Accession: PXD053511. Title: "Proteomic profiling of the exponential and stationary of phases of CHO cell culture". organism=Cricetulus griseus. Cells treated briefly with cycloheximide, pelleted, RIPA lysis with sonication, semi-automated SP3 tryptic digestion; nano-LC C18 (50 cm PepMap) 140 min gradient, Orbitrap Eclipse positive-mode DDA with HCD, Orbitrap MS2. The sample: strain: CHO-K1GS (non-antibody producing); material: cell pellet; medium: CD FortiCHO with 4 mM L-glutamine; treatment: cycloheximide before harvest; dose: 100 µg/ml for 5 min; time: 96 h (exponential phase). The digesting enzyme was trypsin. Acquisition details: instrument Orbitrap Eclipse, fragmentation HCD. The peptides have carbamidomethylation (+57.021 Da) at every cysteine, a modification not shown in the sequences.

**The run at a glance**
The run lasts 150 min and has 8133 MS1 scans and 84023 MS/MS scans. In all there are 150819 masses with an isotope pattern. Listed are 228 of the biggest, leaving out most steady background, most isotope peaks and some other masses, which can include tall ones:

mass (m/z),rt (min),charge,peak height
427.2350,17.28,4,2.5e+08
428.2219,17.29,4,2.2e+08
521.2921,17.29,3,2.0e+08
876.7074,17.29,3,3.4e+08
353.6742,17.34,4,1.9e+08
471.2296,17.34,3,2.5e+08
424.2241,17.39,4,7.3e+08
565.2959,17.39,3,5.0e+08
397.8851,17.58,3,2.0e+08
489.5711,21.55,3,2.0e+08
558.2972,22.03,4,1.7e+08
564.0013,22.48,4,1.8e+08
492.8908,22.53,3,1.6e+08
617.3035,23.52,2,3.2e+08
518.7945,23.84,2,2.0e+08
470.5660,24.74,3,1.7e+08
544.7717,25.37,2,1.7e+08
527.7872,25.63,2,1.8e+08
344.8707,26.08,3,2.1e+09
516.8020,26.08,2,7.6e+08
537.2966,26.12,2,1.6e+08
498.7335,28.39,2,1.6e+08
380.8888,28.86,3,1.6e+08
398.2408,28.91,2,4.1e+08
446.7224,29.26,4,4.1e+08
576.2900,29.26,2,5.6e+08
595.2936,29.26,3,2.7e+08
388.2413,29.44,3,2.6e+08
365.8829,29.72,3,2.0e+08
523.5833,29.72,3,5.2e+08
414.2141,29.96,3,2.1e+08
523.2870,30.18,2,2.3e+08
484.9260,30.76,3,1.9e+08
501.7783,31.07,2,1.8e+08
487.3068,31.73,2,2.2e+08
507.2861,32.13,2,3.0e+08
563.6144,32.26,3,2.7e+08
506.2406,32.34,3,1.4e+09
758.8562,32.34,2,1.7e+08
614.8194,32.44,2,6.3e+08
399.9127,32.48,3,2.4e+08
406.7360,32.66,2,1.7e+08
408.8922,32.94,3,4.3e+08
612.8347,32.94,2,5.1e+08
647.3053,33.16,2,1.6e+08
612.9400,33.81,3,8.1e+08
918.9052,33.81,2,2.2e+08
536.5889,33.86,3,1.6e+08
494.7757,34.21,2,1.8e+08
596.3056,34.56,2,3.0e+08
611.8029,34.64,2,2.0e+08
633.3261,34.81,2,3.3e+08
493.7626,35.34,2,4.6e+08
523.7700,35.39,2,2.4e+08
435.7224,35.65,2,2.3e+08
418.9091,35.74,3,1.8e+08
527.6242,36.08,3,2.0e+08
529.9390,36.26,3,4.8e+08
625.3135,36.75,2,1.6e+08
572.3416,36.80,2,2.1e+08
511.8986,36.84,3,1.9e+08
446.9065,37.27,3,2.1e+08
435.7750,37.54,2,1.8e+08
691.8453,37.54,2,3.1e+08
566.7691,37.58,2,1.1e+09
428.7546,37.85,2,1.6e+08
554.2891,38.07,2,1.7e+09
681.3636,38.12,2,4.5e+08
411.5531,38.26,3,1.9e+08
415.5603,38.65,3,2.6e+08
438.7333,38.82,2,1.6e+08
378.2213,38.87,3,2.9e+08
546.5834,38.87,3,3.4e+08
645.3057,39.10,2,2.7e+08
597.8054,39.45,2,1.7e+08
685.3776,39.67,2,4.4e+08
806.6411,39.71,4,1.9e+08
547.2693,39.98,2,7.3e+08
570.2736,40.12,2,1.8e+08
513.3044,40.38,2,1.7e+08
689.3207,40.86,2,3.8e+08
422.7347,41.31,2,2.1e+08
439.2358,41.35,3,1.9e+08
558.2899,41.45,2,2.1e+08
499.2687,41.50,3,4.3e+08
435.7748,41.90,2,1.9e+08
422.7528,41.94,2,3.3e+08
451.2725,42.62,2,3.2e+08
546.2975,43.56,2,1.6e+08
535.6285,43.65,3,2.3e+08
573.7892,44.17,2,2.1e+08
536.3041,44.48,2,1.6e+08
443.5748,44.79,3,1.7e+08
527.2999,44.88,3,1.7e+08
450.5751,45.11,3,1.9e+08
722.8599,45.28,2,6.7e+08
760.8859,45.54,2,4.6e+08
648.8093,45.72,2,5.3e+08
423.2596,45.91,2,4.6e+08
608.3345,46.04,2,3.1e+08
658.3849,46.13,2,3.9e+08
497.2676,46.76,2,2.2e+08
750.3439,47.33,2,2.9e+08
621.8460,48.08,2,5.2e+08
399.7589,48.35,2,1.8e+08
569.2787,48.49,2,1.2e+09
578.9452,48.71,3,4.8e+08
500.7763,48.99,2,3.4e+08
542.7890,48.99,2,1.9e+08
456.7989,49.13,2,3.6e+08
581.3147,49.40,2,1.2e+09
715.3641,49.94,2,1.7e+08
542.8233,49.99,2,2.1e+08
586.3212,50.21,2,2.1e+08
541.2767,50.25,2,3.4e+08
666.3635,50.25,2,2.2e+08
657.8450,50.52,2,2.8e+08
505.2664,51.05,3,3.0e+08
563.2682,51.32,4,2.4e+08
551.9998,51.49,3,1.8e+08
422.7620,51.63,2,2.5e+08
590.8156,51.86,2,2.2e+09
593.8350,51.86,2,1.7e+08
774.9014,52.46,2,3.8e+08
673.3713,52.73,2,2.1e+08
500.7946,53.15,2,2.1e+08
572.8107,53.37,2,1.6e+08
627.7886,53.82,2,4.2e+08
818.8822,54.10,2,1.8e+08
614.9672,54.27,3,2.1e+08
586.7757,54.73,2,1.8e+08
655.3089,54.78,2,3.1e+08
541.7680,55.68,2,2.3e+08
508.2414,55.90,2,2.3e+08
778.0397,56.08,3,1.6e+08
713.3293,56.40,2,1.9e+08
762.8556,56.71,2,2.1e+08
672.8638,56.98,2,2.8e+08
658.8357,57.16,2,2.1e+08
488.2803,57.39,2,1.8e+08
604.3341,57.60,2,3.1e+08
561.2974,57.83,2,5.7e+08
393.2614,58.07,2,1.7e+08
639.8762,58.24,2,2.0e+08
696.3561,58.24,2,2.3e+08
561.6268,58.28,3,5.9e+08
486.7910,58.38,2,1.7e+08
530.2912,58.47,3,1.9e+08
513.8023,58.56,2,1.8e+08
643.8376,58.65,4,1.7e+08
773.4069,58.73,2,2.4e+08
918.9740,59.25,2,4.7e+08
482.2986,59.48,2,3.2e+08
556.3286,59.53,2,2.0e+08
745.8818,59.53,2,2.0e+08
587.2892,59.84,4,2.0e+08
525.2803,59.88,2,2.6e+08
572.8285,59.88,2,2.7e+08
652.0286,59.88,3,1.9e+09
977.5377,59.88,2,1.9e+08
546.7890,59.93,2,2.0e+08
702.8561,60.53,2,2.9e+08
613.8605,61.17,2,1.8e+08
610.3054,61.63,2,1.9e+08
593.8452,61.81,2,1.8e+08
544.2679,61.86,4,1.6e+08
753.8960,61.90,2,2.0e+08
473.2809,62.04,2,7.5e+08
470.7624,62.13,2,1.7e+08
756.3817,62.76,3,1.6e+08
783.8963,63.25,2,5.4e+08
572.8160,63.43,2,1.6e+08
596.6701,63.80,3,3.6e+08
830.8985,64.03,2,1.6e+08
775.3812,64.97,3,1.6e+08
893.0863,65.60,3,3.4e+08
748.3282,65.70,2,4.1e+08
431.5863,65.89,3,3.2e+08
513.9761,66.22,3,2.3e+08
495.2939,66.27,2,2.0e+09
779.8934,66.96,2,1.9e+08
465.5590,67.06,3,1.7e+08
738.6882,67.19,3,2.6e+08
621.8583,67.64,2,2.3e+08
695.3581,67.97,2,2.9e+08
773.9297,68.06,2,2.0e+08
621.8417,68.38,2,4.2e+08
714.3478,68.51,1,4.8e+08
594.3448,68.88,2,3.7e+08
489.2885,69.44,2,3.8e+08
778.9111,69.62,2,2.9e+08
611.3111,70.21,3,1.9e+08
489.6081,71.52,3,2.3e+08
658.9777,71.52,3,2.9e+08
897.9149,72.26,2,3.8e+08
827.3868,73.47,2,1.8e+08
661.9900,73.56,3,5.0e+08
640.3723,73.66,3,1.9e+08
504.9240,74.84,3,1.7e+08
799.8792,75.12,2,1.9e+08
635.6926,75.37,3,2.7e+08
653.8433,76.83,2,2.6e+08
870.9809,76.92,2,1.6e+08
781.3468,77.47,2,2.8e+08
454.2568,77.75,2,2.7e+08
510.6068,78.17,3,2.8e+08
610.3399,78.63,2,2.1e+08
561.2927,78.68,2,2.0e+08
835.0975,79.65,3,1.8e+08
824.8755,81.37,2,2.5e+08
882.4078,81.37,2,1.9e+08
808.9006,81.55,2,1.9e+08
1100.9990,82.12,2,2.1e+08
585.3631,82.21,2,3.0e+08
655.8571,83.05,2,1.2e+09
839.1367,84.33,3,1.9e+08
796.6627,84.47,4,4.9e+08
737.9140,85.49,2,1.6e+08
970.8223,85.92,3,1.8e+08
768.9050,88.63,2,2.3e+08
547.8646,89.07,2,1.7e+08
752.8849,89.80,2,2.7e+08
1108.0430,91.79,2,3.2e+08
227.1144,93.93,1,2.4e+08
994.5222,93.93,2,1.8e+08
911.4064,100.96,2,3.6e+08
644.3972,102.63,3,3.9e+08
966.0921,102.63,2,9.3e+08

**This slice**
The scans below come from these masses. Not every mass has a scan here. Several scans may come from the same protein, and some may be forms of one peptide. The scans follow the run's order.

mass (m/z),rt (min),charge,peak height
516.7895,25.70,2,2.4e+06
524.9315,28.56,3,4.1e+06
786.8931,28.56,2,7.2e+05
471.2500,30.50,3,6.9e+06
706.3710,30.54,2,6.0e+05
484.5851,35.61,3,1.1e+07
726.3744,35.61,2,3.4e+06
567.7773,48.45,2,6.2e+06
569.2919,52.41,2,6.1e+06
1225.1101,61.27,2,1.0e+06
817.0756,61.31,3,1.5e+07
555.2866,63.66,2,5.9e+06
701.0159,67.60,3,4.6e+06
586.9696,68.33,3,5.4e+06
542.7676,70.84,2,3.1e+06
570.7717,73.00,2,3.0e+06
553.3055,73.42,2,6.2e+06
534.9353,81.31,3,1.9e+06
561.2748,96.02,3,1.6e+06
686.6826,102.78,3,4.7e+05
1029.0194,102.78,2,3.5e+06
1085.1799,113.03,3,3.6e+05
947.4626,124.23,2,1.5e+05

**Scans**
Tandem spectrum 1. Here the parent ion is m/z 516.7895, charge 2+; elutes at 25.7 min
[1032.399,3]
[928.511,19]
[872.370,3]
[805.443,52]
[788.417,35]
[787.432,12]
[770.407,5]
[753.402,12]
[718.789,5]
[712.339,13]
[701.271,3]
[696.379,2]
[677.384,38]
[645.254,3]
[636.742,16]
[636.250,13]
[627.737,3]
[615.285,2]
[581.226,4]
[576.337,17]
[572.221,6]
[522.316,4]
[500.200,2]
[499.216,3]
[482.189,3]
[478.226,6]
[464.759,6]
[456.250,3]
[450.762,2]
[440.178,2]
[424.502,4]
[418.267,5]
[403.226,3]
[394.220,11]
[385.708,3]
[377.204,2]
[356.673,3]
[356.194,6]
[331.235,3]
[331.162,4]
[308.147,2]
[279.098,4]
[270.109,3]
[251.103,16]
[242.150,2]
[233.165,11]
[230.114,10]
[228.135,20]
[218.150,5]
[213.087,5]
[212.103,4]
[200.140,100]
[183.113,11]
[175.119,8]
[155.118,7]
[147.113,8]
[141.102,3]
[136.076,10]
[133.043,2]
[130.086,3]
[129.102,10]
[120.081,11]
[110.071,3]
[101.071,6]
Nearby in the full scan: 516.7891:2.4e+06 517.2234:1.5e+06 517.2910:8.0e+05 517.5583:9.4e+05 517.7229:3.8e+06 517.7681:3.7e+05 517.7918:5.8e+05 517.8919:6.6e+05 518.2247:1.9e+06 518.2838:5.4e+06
Matched peaks:
200.140	a2+
805.443	y8+
677.384	y7+
788.417	y8-NH3+
228.135	b2+
576.337	y6+
787.432	y8-H2O+
394.220	y8-H2O++
129.102	y1-H2O+
230.114	internal QT
147.113	y1+
101.071	imm Q
356.194	b3+
218.150	y2+
418.267	y4+
212.103	internal QT-H2O
130.086	y1-NH3+
403.226	y8++
331.235	y3+
242.150	internal IQ
450.762	y9-H2O++
Best hit: NIQTGTSLAK
Estimated confidence: secure
Alternatives: none close
Protein: PEST proteolytic signal-containing nuclear protein (I79_013801, G3HSH0)
Further peaks fit a co-eluting peptide: LFQECCPHSTDR (3+), giving y1+ 175.119, y4+ 478.226, y5+ 615.285, y6+ 712.339, y7+ 872.370, y8+ 1032.399

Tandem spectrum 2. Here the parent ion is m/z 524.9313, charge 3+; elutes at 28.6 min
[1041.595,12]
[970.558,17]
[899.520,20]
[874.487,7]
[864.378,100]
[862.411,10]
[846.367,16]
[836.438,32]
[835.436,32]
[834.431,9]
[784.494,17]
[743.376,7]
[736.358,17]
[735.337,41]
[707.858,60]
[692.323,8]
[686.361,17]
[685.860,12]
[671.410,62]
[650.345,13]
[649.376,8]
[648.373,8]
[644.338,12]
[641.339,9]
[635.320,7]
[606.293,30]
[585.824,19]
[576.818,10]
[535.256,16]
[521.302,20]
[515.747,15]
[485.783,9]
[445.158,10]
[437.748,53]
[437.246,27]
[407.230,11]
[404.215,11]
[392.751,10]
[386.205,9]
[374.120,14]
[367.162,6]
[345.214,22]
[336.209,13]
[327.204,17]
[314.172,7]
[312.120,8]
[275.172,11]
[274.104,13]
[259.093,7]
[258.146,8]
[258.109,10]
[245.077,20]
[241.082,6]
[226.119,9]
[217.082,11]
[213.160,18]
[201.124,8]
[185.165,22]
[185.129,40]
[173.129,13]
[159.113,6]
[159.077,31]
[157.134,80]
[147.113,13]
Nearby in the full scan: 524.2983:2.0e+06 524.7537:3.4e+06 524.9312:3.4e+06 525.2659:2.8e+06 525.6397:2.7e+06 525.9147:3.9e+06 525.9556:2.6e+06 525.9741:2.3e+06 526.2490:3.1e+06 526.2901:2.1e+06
Matched peaks:
671.410	y6+
707.858	y13++
159.077	b2+
345.214	y3+
521.302	y10++
899.520	y8+
585.824	y11++
784.494	y7+
327.204	y3-H2O+
970.558	y9+
374.120	internal DEE
336.209	y6++
274.104	b3+
650.345	y12++
147.113	y1+
1041.595	y10+
576.818	y11-H2O++
258.109	internal AAD
392.751	y7++
445.158	internal ADEE
485.783	y9++
641.339	y12-H2O++
743.376	y14++
Best hit: SADEEAADLPTKPTK
Estimated confidence: secure
Alternatives: none close
Protein: PEST proteolytic signal-containing nuclear protein (I79_013801, G3HSH0)
Further peaks fit a co-eluting peptide: ALEEAMEQK (2+), giving b2+ 185.129, y2+ 275.172, b3+ 314.172, y3+ 404.215, y4+ 535.256, y5+ 606.293, y6+ 735.337, y7+ 864.378

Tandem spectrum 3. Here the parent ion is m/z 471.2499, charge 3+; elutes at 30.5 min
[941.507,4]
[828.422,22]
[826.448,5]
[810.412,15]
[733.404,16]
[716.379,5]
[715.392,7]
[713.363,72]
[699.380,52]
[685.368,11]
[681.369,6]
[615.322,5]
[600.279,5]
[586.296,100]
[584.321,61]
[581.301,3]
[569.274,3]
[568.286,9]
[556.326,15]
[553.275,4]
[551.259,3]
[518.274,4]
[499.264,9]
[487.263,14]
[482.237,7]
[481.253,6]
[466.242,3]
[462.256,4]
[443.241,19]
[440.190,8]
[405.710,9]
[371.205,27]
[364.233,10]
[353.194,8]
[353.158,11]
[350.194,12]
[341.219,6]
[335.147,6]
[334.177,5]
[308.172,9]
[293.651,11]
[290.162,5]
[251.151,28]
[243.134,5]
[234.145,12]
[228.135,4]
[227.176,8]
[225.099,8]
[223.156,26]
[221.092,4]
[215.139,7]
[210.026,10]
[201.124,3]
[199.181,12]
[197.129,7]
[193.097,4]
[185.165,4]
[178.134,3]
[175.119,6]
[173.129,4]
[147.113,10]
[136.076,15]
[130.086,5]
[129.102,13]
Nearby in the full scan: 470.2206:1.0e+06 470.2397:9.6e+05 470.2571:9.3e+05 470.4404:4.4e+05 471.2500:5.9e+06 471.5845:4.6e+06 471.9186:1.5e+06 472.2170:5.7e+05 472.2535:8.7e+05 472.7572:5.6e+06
Matched peaks:
586.296	y5+
713.363	b6+
584.321	b5+
699.380	y6+
251.151	b2+
371.205	y3+
223.156	a2+
828.422	y7+
136.076	imm Y
556.326	a5+
810.412	y7-H2O+
129.102	y1-H2O+
350.194	y6++
234.145	y2+
685.368	a6+
293.651	y5++
353.158	internal SQH
147.113	y1+
568.286	y5-H2O+
405.710	y7-H2O++
308.172	b3+
499.264	y4+
353.194	y3-H2O+
440.190	internal SQHS
225.099	internal HS
482.237	y4-NH3+
215.139	internal LE-CO
681.369	y6-H2O+
481.253	y4-H2O+
335.147	internal SQH-H2O
130.086	y1-NH3+
334.177	internal IGY
826.448	b7+
290.162	b3-H2O+
243.134	internal LE
193.097	internal GY-CO
173.129	internal IS-CO
221.092	internal GY
462.256	y8-H2O++
941.507	y8+
466.242	internal ISQH
581.301	y10++
569.274	y5-NH3+
201.124	internal IS
Best hit: HIGYLEISQHSK
Estimated confidence: secure
Alternatives: none close
Protein: PEST proteolytic signal-containing nuclear protein (I79_013801, G3HSH0)

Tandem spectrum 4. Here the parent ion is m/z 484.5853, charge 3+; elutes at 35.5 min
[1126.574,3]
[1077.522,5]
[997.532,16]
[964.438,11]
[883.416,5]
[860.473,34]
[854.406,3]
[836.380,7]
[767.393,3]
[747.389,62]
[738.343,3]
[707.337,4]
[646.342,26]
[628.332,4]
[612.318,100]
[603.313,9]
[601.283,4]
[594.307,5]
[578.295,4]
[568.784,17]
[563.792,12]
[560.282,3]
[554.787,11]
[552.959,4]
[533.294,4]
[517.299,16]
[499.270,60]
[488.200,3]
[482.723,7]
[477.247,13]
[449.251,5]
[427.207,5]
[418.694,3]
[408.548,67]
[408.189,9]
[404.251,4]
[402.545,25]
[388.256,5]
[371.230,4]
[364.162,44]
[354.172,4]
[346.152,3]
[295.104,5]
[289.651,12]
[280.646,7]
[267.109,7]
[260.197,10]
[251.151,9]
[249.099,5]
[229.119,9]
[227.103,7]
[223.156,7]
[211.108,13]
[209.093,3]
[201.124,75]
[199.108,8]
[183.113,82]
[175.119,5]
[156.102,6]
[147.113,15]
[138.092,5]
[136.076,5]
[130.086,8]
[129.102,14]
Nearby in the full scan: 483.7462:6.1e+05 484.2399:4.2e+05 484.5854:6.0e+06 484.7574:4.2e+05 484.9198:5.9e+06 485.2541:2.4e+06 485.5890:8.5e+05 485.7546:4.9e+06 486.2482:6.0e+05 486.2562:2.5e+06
Matched peaks:
612.318	y10++
201.124	a2+
408.548	y10+++
747.389	y6+
499.270	y8++
364.162	internal PEH
860.473	y7+
646.342	y5+
997.532	y8+
517.299	y4+
147.113	y1+
129.102	y1-H2O+
211.108	b2-H2O+
477.247	internal PEHI
563.792	y9++
554.787	y9-H2O++
260.197	y2+
229.119	b2+
603.313	y10-H2O++
251.151	internal HI
130.086	y1-NH3+
199.108	internal PE-CO
267.109	internal EH
227.103	internal PE
223.156	internal HI-CO
388.256	y3+
249.099	internal EH-H2O
578.295	internal PEHIT
371.230	y3-NH3+
707.337	internal PEHITE
628.332	y5-H2O+
209.093	internal PE-H2O
488.200	internal TEEQ
346.152	internal PEH-H2O
1126.574	y9+
Best hit: EVPEHITEEQLK
Estimated confidence: secure
Alternatives: none close
Protein: PEST proteolytic signal-containing nuclear protein (I79_013801, G3HSH0)

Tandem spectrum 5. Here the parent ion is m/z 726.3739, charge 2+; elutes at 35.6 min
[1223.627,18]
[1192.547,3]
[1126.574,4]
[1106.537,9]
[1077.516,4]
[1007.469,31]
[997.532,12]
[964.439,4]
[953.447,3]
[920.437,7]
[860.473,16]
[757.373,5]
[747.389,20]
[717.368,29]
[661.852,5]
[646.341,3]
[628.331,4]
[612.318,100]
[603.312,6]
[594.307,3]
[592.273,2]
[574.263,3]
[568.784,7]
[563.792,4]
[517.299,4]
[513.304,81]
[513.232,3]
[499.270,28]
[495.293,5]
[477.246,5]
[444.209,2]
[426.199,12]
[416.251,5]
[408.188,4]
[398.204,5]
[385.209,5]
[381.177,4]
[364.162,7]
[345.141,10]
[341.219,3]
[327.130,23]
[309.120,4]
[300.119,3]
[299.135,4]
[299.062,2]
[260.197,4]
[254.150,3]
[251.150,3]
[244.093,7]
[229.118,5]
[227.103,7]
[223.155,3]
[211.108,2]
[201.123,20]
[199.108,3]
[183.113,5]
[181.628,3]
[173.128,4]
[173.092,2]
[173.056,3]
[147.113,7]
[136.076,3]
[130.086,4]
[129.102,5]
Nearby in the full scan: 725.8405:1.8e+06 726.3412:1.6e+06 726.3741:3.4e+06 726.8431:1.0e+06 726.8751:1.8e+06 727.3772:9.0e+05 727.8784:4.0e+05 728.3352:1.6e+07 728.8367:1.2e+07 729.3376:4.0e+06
The same neutral mass as scan 4, at another charge and at about the same time. The peaks in common include scan 4's y5+, y6+, y7+, y8+, y8++, y9+, y9++ and y10++.
Matched peaks:
612.318	y10++
717.368	precursor-H2O++
499.270	y8++
747.389	y6+
201.123	a2+
1223.627	y10+
860.473	y7+
997.532	y8+
147.113	y1+
227.103	internal PE
364.162	internal PEH
603.312	y10-H2O++
661.852	y11++
229.118	b2+
477.246	internal PEHI
129.102	y1-H2O+
260.197	y2+
1126.574	y9+
628.331	y5-H2O+
517.299	y4+
563.792	y9++
130.086	y1-NH3+
199.108	internal PE-CO
574.263	b5-H2O+
251.150	internal HI
646.341	y5+
1192.547	b10+
223.155	internal HI-CO
211.108	b2-H2O+
592.273	b5+
Best hit: EVPEHITEEQLK
Estimated confidence: secure
Alternatives: none close
Protein: PEST proteolytic signal-containing nuclear protein (I79_013801, G3HSH0)
Further peaks fit a co-eluting peptide: GDATVSYEDPPTAK (2+), giving b2+ 173.056, b3+ 244.093, b4+ 345.141, y4+ 416.251, b5+ 444.209, y5+ 513.304, y7+ 757.373, y8+ 920.437, y9+ 1007.469, y10+ 1106.537

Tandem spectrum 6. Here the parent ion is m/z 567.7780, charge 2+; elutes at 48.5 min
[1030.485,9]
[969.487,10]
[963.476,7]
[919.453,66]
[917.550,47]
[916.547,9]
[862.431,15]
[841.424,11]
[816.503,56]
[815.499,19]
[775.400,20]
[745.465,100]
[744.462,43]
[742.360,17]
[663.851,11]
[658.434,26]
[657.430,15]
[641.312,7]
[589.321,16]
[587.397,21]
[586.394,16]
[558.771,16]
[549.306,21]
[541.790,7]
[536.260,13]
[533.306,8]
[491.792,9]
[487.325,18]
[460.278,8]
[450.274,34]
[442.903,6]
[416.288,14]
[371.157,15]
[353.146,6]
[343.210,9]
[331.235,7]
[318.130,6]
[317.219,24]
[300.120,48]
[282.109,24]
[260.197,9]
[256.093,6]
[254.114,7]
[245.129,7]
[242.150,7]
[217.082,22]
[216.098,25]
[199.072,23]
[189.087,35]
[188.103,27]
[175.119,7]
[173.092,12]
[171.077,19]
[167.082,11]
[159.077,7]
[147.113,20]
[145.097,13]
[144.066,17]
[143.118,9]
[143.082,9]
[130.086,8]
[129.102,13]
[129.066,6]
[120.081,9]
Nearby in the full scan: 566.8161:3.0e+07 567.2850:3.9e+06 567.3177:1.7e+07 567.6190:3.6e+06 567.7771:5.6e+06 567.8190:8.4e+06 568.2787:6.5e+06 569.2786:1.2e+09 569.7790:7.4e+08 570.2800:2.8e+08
Matched peaks:
919.453	y8+
188.103	a2+
216.098	b2+
199.072	b2-NH3+
775.400	y6+
147.113	y1+
558.771	precursor-H2O++
589.321	y5+
862.431	y7+
129.102	y1-H2O+
260.197	y2+
460.278	y4+
130.086	y1-NH3+
331.235	y3+
256.093	b3-NH3+
Best hit: NTGSWEEALK
Estimated confidence: secure
Alternatives: none close
Protein: PEST proteolytic signal-containing nuclear protein (I79_013801, G3HSH0)
Further peaks fit a co-eluting peptide: DTTASAVAVGLK (2+), giving b2+ 217.082, y3+ 317.219, b3+ 318.130, y4+ 416.288, y5+ 487.325, y6+ 586.394, y7+ 657.430, y8+ 744.462, y9+ 815.499, y10+ 916.547

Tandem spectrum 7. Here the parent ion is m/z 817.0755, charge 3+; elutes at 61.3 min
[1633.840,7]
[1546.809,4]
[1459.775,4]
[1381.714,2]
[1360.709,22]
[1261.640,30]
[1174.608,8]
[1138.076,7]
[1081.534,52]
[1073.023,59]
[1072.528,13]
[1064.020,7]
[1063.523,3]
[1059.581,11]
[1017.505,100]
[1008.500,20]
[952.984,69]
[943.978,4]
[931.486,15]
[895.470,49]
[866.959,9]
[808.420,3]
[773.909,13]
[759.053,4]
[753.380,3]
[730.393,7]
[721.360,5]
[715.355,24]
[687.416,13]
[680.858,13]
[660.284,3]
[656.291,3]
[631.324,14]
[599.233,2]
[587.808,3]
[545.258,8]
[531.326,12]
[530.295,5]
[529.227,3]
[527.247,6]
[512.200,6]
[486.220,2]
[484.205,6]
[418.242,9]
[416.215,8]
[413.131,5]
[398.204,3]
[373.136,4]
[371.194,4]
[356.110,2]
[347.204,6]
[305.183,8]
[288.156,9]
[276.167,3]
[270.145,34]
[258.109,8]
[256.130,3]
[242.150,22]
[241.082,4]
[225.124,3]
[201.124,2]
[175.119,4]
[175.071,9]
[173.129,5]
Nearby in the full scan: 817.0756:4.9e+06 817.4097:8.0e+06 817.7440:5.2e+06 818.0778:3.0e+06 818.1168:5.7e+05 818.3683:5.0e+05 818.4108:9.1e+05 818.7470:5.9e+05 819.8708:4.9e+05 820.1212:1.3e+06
Matched peaks:
1017.505	y20++
952.984	y19++
1073.023	y21-NH3++
1081.534	y21++
895.470	y18++
270.145	b3-H2O+
1261.640	y12+
1360.709	y13+
242.150	internal IQ
1008.500	y20-H2O++
931.486	y9+
631.324	y12++
680.858	y13++
1072.528	y21-H2O++
773.909	y15++
687.416	y7+
531.326	y5+
1059.581	y10+
288.156	b3+
866.959	y17++
175.071	b2+
418.242	y4+
416.215	b4+
1174.608	y11+
545.258	b5+
258.109	internal QE
1138.076	y22++
730.393	y14++
1633.840	y16+
347.204	y3+
527.247	b5-H2O+
530.295	y10++
721.360	y21+++
173.129	internal SI-CO
373.136	internal QED
175.119	y1+
371.194	internal IQE
943.978	y19-H2O++
759.053	y22+++
1546.809	y15+
1459.775	y14+
587.808	y11++
398.204	b4-H2O+
808.420	y16-H2O++
276.167	y2+
660.284	b6+
486.220	internal IQED
201.124	internal SI
Best hit: SSIQEDGVSSVVSDKDEGVLAATR
Estimated confidence: secure
Alternatives: none close
Protein: PEST proteolytic signal-containing nuclear protein (I79_013801, G3HSH0)

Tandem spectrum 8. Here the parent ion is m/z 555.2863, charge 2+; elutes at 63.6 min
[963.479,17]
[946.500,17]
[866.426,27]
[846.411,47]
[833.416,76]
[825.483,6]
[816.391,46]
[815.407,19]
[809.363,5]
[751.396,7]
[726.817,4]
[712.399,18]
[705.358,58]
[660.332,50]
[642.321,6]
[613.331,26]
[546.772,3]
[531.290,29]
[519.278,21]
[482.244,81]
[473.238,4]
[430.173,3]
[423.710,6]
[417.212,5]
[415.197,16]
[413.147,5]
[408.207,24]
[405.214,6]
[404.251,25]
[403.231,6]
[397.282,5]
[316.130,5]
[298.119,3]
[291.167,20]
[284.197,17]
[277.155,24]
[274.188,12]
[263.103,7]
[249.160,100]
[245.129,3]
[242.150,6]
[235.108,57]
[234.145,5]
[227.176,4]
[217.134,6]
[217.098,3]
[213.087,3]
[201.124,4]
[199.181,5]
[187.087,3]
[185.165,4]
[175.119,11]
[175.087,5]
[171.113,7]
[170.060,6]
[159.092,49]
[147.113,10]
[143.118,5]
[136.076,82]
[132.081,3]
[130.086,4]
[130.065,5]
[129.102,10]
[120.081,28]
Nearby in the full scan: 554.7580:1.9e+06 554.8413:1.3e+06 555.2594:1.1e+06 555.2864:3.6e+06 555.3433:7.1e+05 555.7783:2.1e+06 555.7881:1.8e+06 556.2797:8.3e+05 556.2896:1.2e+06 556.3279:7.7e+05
Matched peaks:
249.160	a2+
136.076	imm Y
833.416	y7+
705.358	y6+
159.092	imm W
816.391	y7-NH3+
404.251	y4+
277.155	b2+
408.207	y7-H2O++
519.278	y5+
291.167	y3+
815.407	y7-H2O+
946.500	y8+
415.197	internal WDL
147.113	y1+
129.102	y1-H2O+
171.113	internal LG
405.214	b3+
242.150	internal LQ
234.145	y2+
417.212	y7++
143.118	internal LG-CO
130.086	y1-NH3+
430.173	internal QWD
546.772	precursor-NH3++
Best hit: YLQWDLGSK
Estimated confidence: secure
Alternatives: none close
Protein: PEST proteolytic signal-containing nuclear protein (I79_013801, G3HSH0)
Further peaks fit a co-eluting peptide: DFWEQEVR (2+), giving y1+ 175.119, b2+ 263.103, y2+ 274.188, y3+ 403.231, y4+ 531.290, y5+ 660.332, y6+ 846.411

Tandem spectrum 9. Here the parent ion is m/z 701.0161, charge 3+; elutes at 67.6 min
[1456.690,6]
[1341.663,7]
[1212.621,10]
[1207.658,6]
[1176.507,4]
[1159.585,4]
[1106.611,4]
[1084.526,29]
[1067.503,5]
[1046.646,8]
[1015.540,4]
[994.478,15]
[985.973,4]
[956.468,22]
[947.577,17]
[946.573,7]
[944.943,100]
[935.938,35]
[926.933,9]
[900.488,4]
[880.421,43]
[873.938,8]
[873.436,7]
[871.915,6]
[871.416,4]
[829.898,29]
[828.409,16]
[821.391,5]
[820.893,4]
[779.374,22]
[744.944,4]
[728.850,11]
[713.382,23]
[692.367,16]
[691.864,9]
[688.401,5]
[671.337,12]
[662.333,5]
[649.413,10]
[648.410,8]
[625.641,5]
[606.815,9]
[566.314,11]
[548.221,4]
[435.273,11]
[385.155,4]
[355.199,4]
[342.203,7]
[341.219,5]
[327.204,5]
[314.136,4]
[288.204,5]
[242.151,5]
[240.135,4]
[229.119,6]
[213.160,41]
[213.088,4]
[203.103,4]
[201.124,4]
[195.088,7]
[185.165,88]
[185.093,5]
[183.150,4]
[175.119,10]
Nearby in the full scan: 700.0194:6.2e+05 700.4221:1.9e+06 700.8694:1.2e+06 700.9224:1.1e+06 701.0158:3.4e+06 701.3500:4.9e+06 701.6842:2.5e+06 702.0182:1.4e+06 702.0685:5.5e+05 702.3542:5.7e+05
Matched peaks:
944.943	y15++
185.165	a2+
880.421	y14++
213.160	b2+
935.938	y15-H2O++
1084.526	y8+
829.898	y13++
713.382	y5+
956.468	y7+
779.374	y12++
828.409	y6+
994.478	y16++
671.337	y10++
435.273	y3+
566.314	y4+
728.850	y11++
175.119	y1+
1212.621	y9+
606.815	y9++
342.203	b3+
1341.663	y10+
871.915	y14-NH3++
229.119	internal VE
1456.690	y11+
185.093	internal TT-H2O
288.204	y2+
821.391	y13-NH3++
662.333	y10-H2O++
1067.503	y8-NH3+
203.103	internal TT
201.124	internal VE-CO
820.893	y13-H2O++
985.973	y16-NH3++
Best hit: LVETTTDEKQQDFMFLR
Estimated confidence: secure
Alternatives: none close
Protein: PEST proteolytic signal-containing nuclear protein (I79_013801, G3HSH0)

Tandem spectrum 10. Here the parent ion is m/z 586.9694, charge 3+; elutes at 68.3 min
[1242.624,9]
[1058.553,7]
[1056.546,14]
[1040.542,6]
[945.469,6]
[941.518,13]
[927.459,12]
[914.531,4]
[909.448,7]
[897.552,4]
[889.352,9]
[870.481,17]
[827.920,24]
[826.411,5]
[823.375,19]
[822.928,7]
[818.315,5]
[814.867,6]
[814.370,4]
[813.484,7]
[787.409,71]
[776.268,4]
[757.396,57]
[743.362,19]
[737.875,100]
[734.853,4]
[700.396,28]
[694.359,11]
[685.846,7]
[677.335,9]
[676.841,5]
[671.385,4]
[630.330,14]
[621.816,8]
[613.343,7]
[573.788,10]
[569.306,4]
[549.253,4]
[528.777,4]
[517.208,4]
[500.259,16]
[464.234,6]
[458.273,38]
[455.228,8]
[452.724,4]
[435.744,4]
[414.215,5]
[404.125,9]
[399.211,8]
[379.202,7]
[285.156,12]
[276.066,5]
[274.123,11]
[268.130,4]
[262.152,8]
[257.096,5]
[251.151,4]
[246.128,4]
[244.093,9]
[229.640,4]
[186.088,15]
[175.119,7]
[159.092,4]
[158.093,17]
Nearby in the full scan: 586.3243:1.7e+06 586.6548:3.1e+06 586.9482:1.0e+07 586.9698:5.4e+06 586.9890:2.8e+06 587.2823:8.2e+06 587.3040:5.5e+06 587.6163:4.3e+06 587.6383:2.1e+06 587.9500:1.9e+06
Matched peaks:
737.875	y12++
787.409	y13++
158.093	a2+
186.088	b2+
630.330	y10++
285.156	b3+
694.359	y11++
573.788	y9++
1242.624	y10-NH3+
621.816	y10-NH3++
822.928	y14++
175.119	y1+
685.846	y11-NH3++
452.724	y7++
159.092	imm W
268.130	b3-NH3+
Best hit: NAVSQLLESEGWNRR
Estimated confidence: secure
Alternatives: none close
Protein: PEST proteolytic signal-containing nuclear protein (I79_013801, G3HSH0)
Further peaks fit a co-eluting peptide: ICDQWDALGSLTHSR (3+), giving y2+ 262.152, b2+ 274.123, y3+ 399.211, y4+ 500.259, b4+ 517.208, y5+ 613.343, y7+ 757.396, b6+ 818.315, y8+ 870.481, b7+ 889.352, y9+ 941.518, y10+ 1056.546

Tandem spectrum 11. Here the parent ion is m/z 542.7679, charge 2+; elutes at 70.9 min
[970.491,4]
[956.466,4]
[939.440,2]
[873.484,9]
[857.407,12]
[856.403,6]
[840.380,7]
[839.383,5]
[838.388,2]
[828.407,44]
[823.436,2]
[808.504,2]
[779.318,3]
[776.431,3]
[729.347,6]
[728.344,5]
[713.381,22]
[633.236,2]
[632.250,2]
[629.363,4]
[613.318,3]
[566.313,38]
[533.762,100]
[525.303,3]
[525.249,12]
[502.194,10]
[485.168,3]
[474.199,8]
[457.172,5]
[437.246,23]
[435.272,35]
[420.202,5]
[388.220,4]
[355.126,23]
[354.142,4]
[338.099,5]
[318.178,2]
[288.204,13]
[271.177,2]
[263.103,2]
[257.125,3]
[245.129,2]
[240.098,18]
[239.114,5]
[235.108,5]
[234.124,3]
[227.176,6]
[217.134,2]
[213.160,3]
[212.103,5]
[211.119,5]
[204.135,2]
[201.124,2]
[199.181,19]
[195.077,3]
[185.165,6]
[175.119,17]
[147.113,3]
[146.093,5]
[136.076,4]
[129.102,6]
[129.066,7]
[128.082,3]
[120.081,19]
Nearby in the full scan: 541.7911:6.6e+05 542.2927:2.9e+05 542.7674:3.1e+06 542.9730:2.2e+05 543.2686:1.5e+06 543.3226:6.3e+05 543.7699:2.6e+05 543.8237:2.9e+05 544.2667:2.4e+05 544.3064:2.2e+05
Compared with scan 9, this peptide measures about 1016.51 Da lighter. Shared peaks include scan 9's y1+, y2+, y3+, y4+, y5+, y6+ and y7+.
Matched peaks:
533.762	precursor-H2O++
828.407	y6+
566.313	y4+
435.272	y3+
355.126	b3-NH3+
713.381	y5+
120.081	imm F
240.098	b2-NH3+
175.119	y1+
288.204	y2+
502.194	b4-NH3+
239.114	b2-H2O+
235.108	internal DF-CO
956.466	y7+
354.142	b3-H2O+
779.318	b6-H2O+
257.125	b2+
271.177	y2-NH3+
632.250	b5-H2O+
633.236	b5-NH3+
939.440	y7-NH3+
263.103	internal DF
Best hit: QQDFMFLR
Estimated confidence: secure
Alternatives: none close
Protein: PEST proteolytic signal-containing nuclear protein (I79_013801, G3HSH0)

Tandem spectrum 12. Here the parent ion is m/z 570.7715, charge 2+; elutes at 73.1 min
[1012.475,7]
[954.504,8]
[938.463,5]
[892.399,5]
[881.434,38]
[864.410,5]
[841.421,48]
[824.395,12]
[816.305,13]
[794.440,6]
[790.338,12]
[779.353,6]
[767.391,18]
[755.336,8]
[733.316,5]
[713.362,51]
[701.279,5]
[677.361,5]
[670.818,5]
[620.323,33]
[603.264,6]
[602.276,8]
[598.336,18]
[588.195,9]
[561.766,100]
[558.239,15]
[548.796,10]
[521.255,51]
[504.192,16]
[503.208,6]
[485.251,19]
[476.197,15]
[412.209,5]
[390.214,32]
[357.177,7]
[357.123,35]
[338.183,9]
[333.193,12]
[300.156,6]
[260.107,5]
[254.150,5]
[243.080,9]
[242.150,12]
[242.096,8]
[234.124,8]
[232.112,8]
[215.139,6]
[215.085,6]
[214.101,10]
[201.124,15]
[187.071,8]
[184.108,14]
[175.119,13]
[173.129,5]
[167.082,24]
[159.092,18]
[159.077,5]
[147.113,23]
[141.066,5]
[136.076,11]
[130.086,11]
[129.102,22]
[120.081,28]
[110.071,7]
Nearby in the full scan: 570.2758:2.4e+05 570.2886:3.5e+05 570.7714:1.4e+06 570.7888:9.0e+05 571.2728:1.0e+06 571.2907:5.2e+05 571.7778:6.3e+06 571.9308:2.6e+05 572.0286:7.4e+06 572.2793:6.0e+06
Matched peaks:
561.766	precursor-H2O++
521.255	y4+
881.434	y7+
357.123	b3-NH3+
620.323	y5+
390.214	y3+
120.081	imm F
147.113	y1+
129.102	y1-H2O+
767.391	y6+
159.092	imm W
504.192	b4-NH3+
790.338	b7-H2O+
333.193	y2+
130.086	y1-NH3+
243.080	b2-NH3+
242.096	b2-H2O+
602.276	b5-H2O+
232.112	a2+
1012.475	y8+
503.208	b4-H2O+
603.264	b5-NH3+
864.410	y7-NH3+
733.316	b6-H2O+
260.107	b2+
Best hit: QMNFVMGWK
Estimated confidence: secure
Alternatives: none close
Protein: PEST proteolytic signal-containing nuclear protein (I79_013801, G3HSH0)

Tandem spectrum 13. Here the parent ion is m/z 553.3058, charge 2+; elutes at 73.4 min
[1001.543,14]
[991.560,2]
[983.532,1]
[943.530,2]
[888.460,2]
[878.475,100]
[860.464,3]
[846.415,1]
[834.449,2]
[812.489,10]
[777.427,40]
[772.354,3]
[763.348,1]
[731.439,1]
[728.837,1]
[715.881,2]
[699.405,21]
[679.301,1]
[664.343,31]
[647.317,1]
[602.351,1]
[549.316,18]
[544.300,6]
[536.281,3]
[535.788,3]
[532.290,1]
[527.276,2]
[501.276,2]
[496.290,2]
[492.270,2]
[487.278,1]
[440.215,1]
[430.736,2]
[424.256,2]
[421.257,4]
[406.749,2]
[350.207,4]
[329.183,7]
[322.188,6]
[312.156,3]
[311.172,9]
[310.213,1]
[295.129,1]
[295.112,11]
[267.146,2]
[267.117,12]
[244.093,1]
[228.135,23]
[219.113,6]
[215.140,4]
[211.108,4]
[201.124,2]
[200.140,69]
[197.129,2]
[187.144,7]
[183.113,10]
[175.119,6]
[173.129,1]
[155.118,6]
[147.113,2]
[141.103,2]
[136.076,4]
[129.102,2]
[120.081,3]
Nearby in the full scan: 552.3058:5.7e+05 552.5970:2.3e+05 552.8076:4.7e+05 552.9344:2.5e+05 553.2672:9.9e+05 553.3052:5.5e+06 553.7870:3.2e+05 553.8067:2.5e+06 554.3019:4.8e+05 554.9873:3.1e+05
Matched peaks:
878.475	y7+
200.140	a2+
777.427	y6+
664.343	y5+
228.135	b2+
549.316	y4+
311.172	b3-H2O+
187.144	internal LT-CO
329.183	b3+
544.300	precursor-H2O++
322.188	y2+
175.119	y1+
421.257	y3+
215.140	internal LT
211.108	b2-NH3+
312.156	b3-NH3+
120.081	imm F
860.464	y7-H2O+
430.736	y7-H2O++
197.129	internal LT-H2O
424.256	b4-H2O+
991.560	y8+
532.290	y4-NH3+
487.278	y8-H2O++
647.317	y5-NH3+
244.093	internal DQ
Best hit: NLTLDQVFR
Estimated confidence: secure
Alternatives: none close
Protein: PEST proteolytic signal-containing nuclear protein (I79_013801, G3HSH0)

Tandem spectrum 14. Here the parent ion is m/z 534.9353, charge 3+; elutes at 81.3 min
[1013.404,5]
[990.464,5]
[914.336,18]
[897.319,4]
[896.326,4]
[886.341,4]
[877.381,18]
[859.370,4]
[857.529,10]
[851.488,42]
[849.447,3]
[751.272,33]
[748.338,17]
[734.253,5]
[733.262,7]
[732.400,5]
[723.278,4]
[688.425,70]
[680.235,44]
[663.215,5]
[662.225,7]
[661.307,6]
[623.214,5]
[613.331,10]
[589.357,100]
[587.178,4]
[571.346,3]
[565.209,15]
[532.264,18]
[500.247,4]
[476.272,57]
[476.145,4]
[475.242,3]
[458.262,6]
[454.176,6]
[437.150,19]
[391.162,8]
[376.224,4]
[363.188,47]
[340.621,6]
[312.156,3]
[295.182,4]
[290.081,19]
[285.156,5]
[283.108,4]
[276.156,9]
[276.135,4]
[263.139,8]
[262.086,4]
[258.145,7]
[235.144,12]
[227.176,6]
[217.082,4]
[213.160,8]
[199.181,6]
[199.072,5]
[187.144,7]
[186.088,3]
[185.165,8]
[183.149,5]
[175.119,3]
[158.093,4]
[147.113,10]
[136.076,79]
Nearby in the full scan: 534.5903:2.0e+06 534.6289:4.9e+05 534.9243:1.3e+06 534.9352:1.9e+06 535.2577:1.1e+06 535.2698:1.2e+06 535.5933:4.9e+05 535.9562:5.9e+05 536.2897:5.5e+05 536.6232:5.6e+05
Against scan 10, this peptide measures about 156.10 Da lighter. The peaks in common include that scan's b2+, b3+ and y1+.
Matched peaks:
532.264	y4+
877.381	y7+
748.338	y6+
613.331	b6+
661.307	y5+
285.156	b3+
990.464	y8+
859.370	y7-H2O+
500.247	b5+
158.093	a2+
186.088	b2+
475.242	y3+
175.119	y1+
Best hit: NAVSQLLESEGWNR
Estimated confidence: probable
Alternatives: none close
Protein: PEST proteolytic signal-containing nuclear protein (I79_013801, G3HSH0)
Further peaks fit a co-eluting peptide: CEFQDAYVLLSEK (3+), giving y1+ 147.113, y2+ 276.156, b2+ 290.081, y3+ 363.188, b3+ 437.150, y4+ 476.272, b4+ 565.209, y5+ 589.357, b5+ 680.235, y6+ 688.425, b6+ 751.272, y7+ 851.488, b7+ 914.336, b8+ 1013.404

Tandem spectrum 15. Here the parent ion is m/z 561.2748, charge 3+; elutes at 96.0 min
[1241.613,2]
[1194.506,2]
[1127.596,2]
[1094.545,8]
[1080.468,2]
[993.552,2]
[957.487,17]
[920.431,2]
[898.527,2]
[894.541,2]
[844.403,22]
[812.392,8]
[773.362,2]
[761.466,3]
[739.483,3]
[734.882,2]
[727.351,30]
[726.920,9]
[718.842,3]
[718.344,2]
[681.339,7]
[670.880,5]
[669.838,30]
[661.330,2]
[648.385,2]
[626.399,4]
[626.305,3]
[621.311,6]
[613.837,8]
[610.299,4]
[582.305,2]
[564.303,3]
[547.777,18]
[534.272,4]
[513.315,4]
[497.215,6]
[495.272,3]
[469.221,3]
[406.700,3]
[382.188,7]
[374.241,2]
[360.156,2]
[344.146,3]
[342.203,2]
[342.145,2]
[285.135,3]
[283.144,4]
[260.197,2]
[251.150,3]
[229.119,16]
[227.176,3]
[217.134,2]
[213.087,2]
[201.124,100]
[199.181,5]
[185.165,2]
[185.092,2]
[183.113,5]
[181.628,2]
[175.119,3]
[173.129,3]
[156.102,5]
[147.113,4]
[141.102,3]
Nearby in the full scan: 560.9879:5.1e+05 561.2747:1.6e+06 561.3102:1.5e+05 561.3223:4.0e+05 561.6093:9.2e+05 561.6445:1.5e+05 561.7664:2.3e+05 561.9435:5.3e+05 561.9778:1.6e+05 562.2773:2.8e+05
Matched peaks:
201.124	a2+
669.838	y10++
727.351	y11++
844.403	y6+
547.777	y8++
957.487	y7+
229.119	b2+
1094.545	y8+
681.339	y5+
382.188	internal PFH
497.215	internal DPFH
621.311	y9++
534.272	y4+
147.113	y1+
718.842	y11-NH3++
495.272	internal PFHI
251.150	internal HI
344.146	b3+
285.135	internal FH
213.087	internal DP
374.241	y3+
1241.613	y9+
185.092	internal DP-CO
260.197	y2+
718.344	y11-H2O++
360.156	internal DPF
661.330	y10-NH3++
Best hit: DIDPFHIYFCNLK
Estimated confidence: secure
Alternatives: none close
Protein: PEST proteolytic signal-containing nuclear protein (I79_013801, G3HSH0)
Further peaks fit a co-eluting peptide: DILLVNDHLLNFVR (3+), giving y1+ 175.119, b3+ 342.203, y5+ 648.385, y6+ 761.466, y7+ 898.527, y9+ 1127.596

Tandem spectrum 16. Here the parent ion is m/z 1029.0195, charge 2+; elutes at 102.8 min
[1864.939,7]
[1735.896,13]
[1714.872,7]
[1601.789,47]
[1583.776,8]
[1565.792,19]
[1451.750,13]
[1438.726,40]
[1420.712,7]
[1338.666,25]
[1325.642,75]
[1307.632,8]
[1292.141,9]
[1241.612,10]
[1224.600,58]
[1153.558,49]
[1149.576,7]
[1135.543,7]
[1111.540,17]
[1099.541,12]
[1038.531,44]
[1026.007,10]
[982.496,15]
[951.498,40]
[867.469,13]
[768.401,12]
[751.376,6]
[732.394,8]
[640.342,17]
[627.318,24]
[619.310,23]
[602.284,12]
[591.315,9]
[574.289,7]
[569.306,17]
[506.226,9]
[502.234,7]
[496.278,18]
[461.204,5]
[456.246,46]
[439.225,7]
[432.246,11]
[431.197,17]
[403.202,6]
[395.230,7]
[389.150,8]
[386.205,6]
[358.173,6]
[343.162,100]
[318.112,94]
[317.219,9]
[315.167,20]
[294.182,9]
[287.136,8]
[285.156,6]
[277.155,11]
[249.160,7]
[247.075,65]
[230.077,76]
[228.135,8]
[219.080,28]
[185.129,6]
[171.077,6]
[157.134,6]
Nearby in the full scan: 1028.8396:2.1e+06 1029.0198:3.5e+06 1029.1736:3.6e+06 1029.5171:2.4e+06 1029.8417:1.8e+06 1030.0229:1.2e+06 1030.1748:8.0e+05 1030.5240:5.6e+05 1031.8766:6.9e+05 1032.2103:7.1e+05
Matched peaks:
343.162	b3+
230.077	b2+
1325.642	y12+
1224.600	y11+
1153.558	y10+
1601.789	y14+
456.246	b4+
1038.531	y9+
951.498	y8+
1438.726	y13+
627.318	y5+
619.310	b5+
315.167	a3+
496.278	y4+
602.284	b5-NH3+
277.155	y2-NH3+
294.182	y2+
591.315	a5+
1307.632	y12-H2O+
228.135	internal NI
732.394	b6+
1583.776	y14-H2O+
395.230	y3+
1714.872	y15+
1135.543	y10-H2O+
1420.712	y13-H2O+
Best hit: DNIIYLTADSPNIMTTFK
Estimated confidence: secure
Alternatives: none close
Protein: PEST proteolytic signal-containing nuclear protein (I79_013801, G3HSH0)

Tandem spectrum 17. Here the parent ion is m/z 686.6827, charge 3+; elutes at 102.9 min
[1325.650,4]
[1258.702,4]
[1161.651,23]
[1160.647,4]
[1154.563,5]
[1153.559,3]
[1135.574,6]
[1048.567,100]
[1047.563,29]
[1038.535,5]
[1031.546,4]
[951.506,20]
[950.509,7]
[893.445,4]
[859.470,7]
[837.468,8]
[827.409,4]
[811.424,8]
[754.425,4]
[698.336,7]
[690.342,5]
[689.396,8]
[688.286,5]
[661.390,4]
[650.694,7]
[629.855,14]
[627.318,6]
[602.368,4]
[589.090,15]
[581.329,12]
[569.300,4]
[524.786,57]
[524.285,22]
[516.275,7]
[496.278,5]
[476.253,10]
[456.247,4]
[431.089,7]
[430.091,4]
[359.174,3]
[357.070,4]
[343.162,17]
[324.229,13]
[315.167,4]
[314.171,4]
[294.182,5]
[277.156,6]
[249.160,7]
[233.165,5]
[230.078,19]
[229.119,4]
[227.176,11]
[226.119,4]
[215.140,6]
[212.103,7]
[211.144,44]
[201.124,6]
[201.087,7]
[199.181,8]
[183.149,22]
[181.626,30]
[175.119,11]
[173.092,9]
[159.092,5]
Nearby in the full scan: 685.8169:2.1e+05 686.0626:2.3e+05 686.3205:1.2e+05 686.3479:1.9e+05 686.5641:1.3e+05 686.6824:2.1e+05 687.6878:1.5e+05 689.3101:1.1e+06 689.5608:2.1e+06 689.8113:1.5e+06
Matched peaks:
951.506	y8+
230.078	b2+
343.162	b3+
476.253	y8++
627.318	y5+
277.156	y2-NH3+
294.182	y2+
1154.563	y10+ isotope
1038.535	y9+
496.278	y4+
1325.650	y12+
315.167	a3+
456.247	b4+
1153.559	y10+
Best hit: DNIIYLTADSPNIMTTFK with an M+1 precursor
Estimated confidence: probable
Alternatives: none close
Protein: PEST proteolytic signal-containing nuclear protein (I79_013801, G3HSH0)

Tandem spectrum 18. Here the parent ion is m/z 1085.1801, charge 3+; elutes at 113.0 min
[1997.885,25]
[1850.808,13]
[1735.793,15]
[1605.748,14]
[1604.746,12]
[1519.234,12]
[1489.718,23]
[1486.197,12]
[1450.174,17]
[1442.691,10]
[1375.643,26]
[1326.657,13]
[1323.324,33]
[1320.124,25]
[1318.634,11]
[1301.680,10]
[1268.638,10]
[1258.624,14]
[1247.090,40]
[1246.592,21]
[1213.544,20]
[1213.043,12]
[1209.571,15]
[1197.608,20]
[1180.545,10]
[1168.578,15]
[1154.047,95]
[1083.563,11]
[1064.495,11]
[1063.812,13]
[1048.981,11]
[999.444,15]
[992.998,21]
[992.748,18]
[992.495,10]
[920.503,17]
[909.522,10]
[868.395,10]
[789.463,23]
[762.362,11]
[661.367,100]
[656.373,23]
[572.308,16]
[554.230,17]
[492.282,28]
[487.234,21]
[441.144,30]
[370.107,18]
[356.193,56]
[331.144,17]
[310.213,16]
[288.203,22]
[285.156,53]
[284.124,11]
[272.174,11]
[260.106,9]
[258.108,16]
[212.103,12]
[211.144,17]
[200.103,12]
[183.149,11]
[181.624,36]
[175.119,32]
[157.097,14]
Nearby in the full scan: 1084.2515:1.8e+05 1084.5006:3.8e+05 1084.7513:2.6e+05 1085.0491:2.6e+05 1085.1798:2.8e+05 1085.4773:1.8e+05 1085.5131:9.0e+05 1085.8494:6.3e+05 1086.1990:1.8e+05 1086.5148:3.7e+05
Matched peaks:
661.367	y5+
1154.047	y18++
356.193	b4+
285.156	b3+
1247.090	y20++ isotope
175.119	y1+
1375.643	y22-NH3++
1997.885	y15+
1320.124	y21++
789.463	y6+
1489.718	y11+
288.203	y2+
487.234	b5+
1246.592	y20++
1197.608	y9+
920.503	y7+
211.144	internal PL
331.144	internal QAM
572.308	internal PLVFD
310.213	internal PLV
1209.571	y19-NH3++
1735.793	y13+
999.444	y15++
157.097	b2+
1605.748	y12+ isotope
1850.808	y14+
1326.657	y10+
1604.746	y12+
200.103	internal QA
1083.563	y8+
762.362	b7+
183.149	internal PL-CO
1048.981	y16++
868.395	y13++
260.106	internal MQ
Best hit: GVQAMQFGQPLVFDMDYENYMKPFEIR
Estimated confidence: secure
Alternatives: none close
Protein: PEST proteolytic signal-containing nuclear protein (I79_013801, G3HSH0)

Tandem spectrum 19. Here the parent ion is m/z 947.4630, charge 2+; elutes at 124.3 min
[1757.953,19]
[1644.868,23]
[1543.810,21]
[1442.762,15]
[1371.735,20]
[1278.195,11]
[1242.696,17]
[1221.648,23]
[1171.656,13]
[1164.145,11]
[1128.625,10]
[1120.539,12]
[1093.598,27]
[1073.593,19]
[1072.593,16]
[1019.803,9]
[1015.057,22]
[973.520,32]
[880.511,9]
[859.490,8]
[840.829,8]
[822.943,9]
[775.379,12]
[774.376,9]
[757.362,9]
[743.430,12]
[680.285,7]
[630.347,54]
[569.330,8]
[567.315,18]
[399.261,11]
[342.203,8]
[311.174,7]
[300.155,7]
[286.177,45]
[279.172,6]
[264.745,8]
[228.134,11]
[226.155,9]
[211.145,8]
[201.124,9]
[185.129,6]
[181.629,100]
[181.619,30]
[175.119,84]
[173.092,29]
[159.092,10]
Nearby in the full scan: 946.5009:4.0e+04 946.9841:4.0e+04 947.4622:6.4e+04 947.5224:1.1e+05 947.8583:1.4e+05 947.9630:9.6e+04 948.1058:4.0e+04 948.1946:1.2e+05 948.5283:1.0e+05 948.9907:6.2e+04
Matched peaks: nothing assigned
Best hit: no confident match
Several fragments fit a peptide of similar m/z: TALLDAAGVASLLTTAEAVVTEIPKEEK (3+), giving b2+ 173.092, b3+ 286.177, b4+ 399.261, y5+ 630.347, y6+ 743.430, y8+ 973.520, y9+ 1072.593, y10+ 1171.656, y11+ 1242.696, y12+ 1371.735, y15+ 1644.868, y16+ 1757.953

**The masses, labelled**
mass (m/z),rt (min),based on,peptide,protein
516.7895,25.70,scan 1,NIQTGTSLAK,PEST proteolytic signal-containing nuclear protein (G3HSH0)
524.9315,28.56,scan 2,SADEEAADLPTKPTK,PEST proteolytic signal-containing nuclear protein (G3HSH0)
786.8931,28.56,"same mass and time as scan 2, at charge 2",SADEEAADLPTKPTK,PEST proteolytic signal-containing nuclear protein (G3HSH0)
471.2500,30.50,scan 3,HIGYLEISQHSK,PEST proteolytic signal-containing nuclear protein (G3HSH0)
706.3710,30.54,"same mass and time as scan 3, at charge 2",HIGYLEISQHSK,PEST proteolytic signal-containing nuclear protein (G3HSH0)
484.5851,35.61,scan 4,EVPEHITEEQLK,PEST proteolytic signal-containing nuclear protein (G3HSH0)
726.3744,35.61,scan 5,EVPEHITEEQLK,PEST proteolytic signal-containing nuclear protein (G3HSH0)
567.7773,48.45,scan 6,NTGSWEEALK,PEST proteolytic signal-containing nuclear protein (G3HSH0)
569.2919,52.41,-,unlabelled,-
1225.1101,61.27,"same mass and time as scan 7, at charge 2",SSIQEDGVSSVVSDKDEGVLAATR,PEST proteolytic signal-containing nuclear protein (G3HSH0)
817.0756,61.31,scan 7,SSIQEDGVSSVVSDKDEGVLAATR,PEST proteolytic signal-containing nuclear protein (G3HSH0)
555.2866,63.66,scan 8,YLQWDLGSK,PEST proteolytic signal-containing nuclear protein (G3HSH0)
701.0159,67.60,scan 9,LVETTTDEKQQDFMFLR,PEST proteolytic signal-containing nuclear protein (G3HSH0)
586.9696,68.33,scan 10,NAVSQLLESEGWNRR,PEST proteolytic signal-containing nuclear protein (G3HSH0)
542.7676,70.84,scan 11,QQDFMFLR,PEST proteolytic signal-containing nuclear protein (G3HSH0)
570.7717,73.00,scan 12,QMNFVMGWK,PEST proteolytic signal-containing nuclear protein (G3HSH0)
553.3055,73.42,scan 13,NLTLDQVFR,PEST proteolytic signal-containing nuclear protein (G3HSH0)
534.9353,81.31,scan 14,NAVSQLLESEGWNR,PEST proteolytic signal-containing nuclear protein (G3HSH0)
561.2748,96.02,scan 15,DIDPFHIYFCNLK,PEST proteolytic signal-containing nuclear protein (G3HSH0)
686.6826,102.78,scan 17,DNIIYLTADSPNIMTTFK with an M+1 precursor,PEST proteolytic signal-containing nuclear protein (G3HSH0)
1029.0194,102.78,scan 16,DNIIYLTADSPNIMTTFK,PEST proteolytic signal-containing nuclear protein (G3HSH0)
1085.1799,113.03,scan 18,GVQAMQFGQPLVFDMDYENYMKPFEIR,PEST proteolytic signal-containing nuclear protein (G3HSH0)
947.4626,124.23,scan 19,unlabelled,-

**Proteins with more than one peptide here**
- Scans 1, 2, 3, 4, 5, 6, 7, 8, 9, 10, 11, 12, 13, 14, 15, 16, 17 and 18: 16 peptides of PEST proteolytic signal-containing nuclear protein (I79_013801, G3HSH0). These scans cover residues 77-100, 112-123, 170-186, 191-254, 290-307, 321-330, 346-363, 370-379, 386-397 and 436-450 of its 525 residues.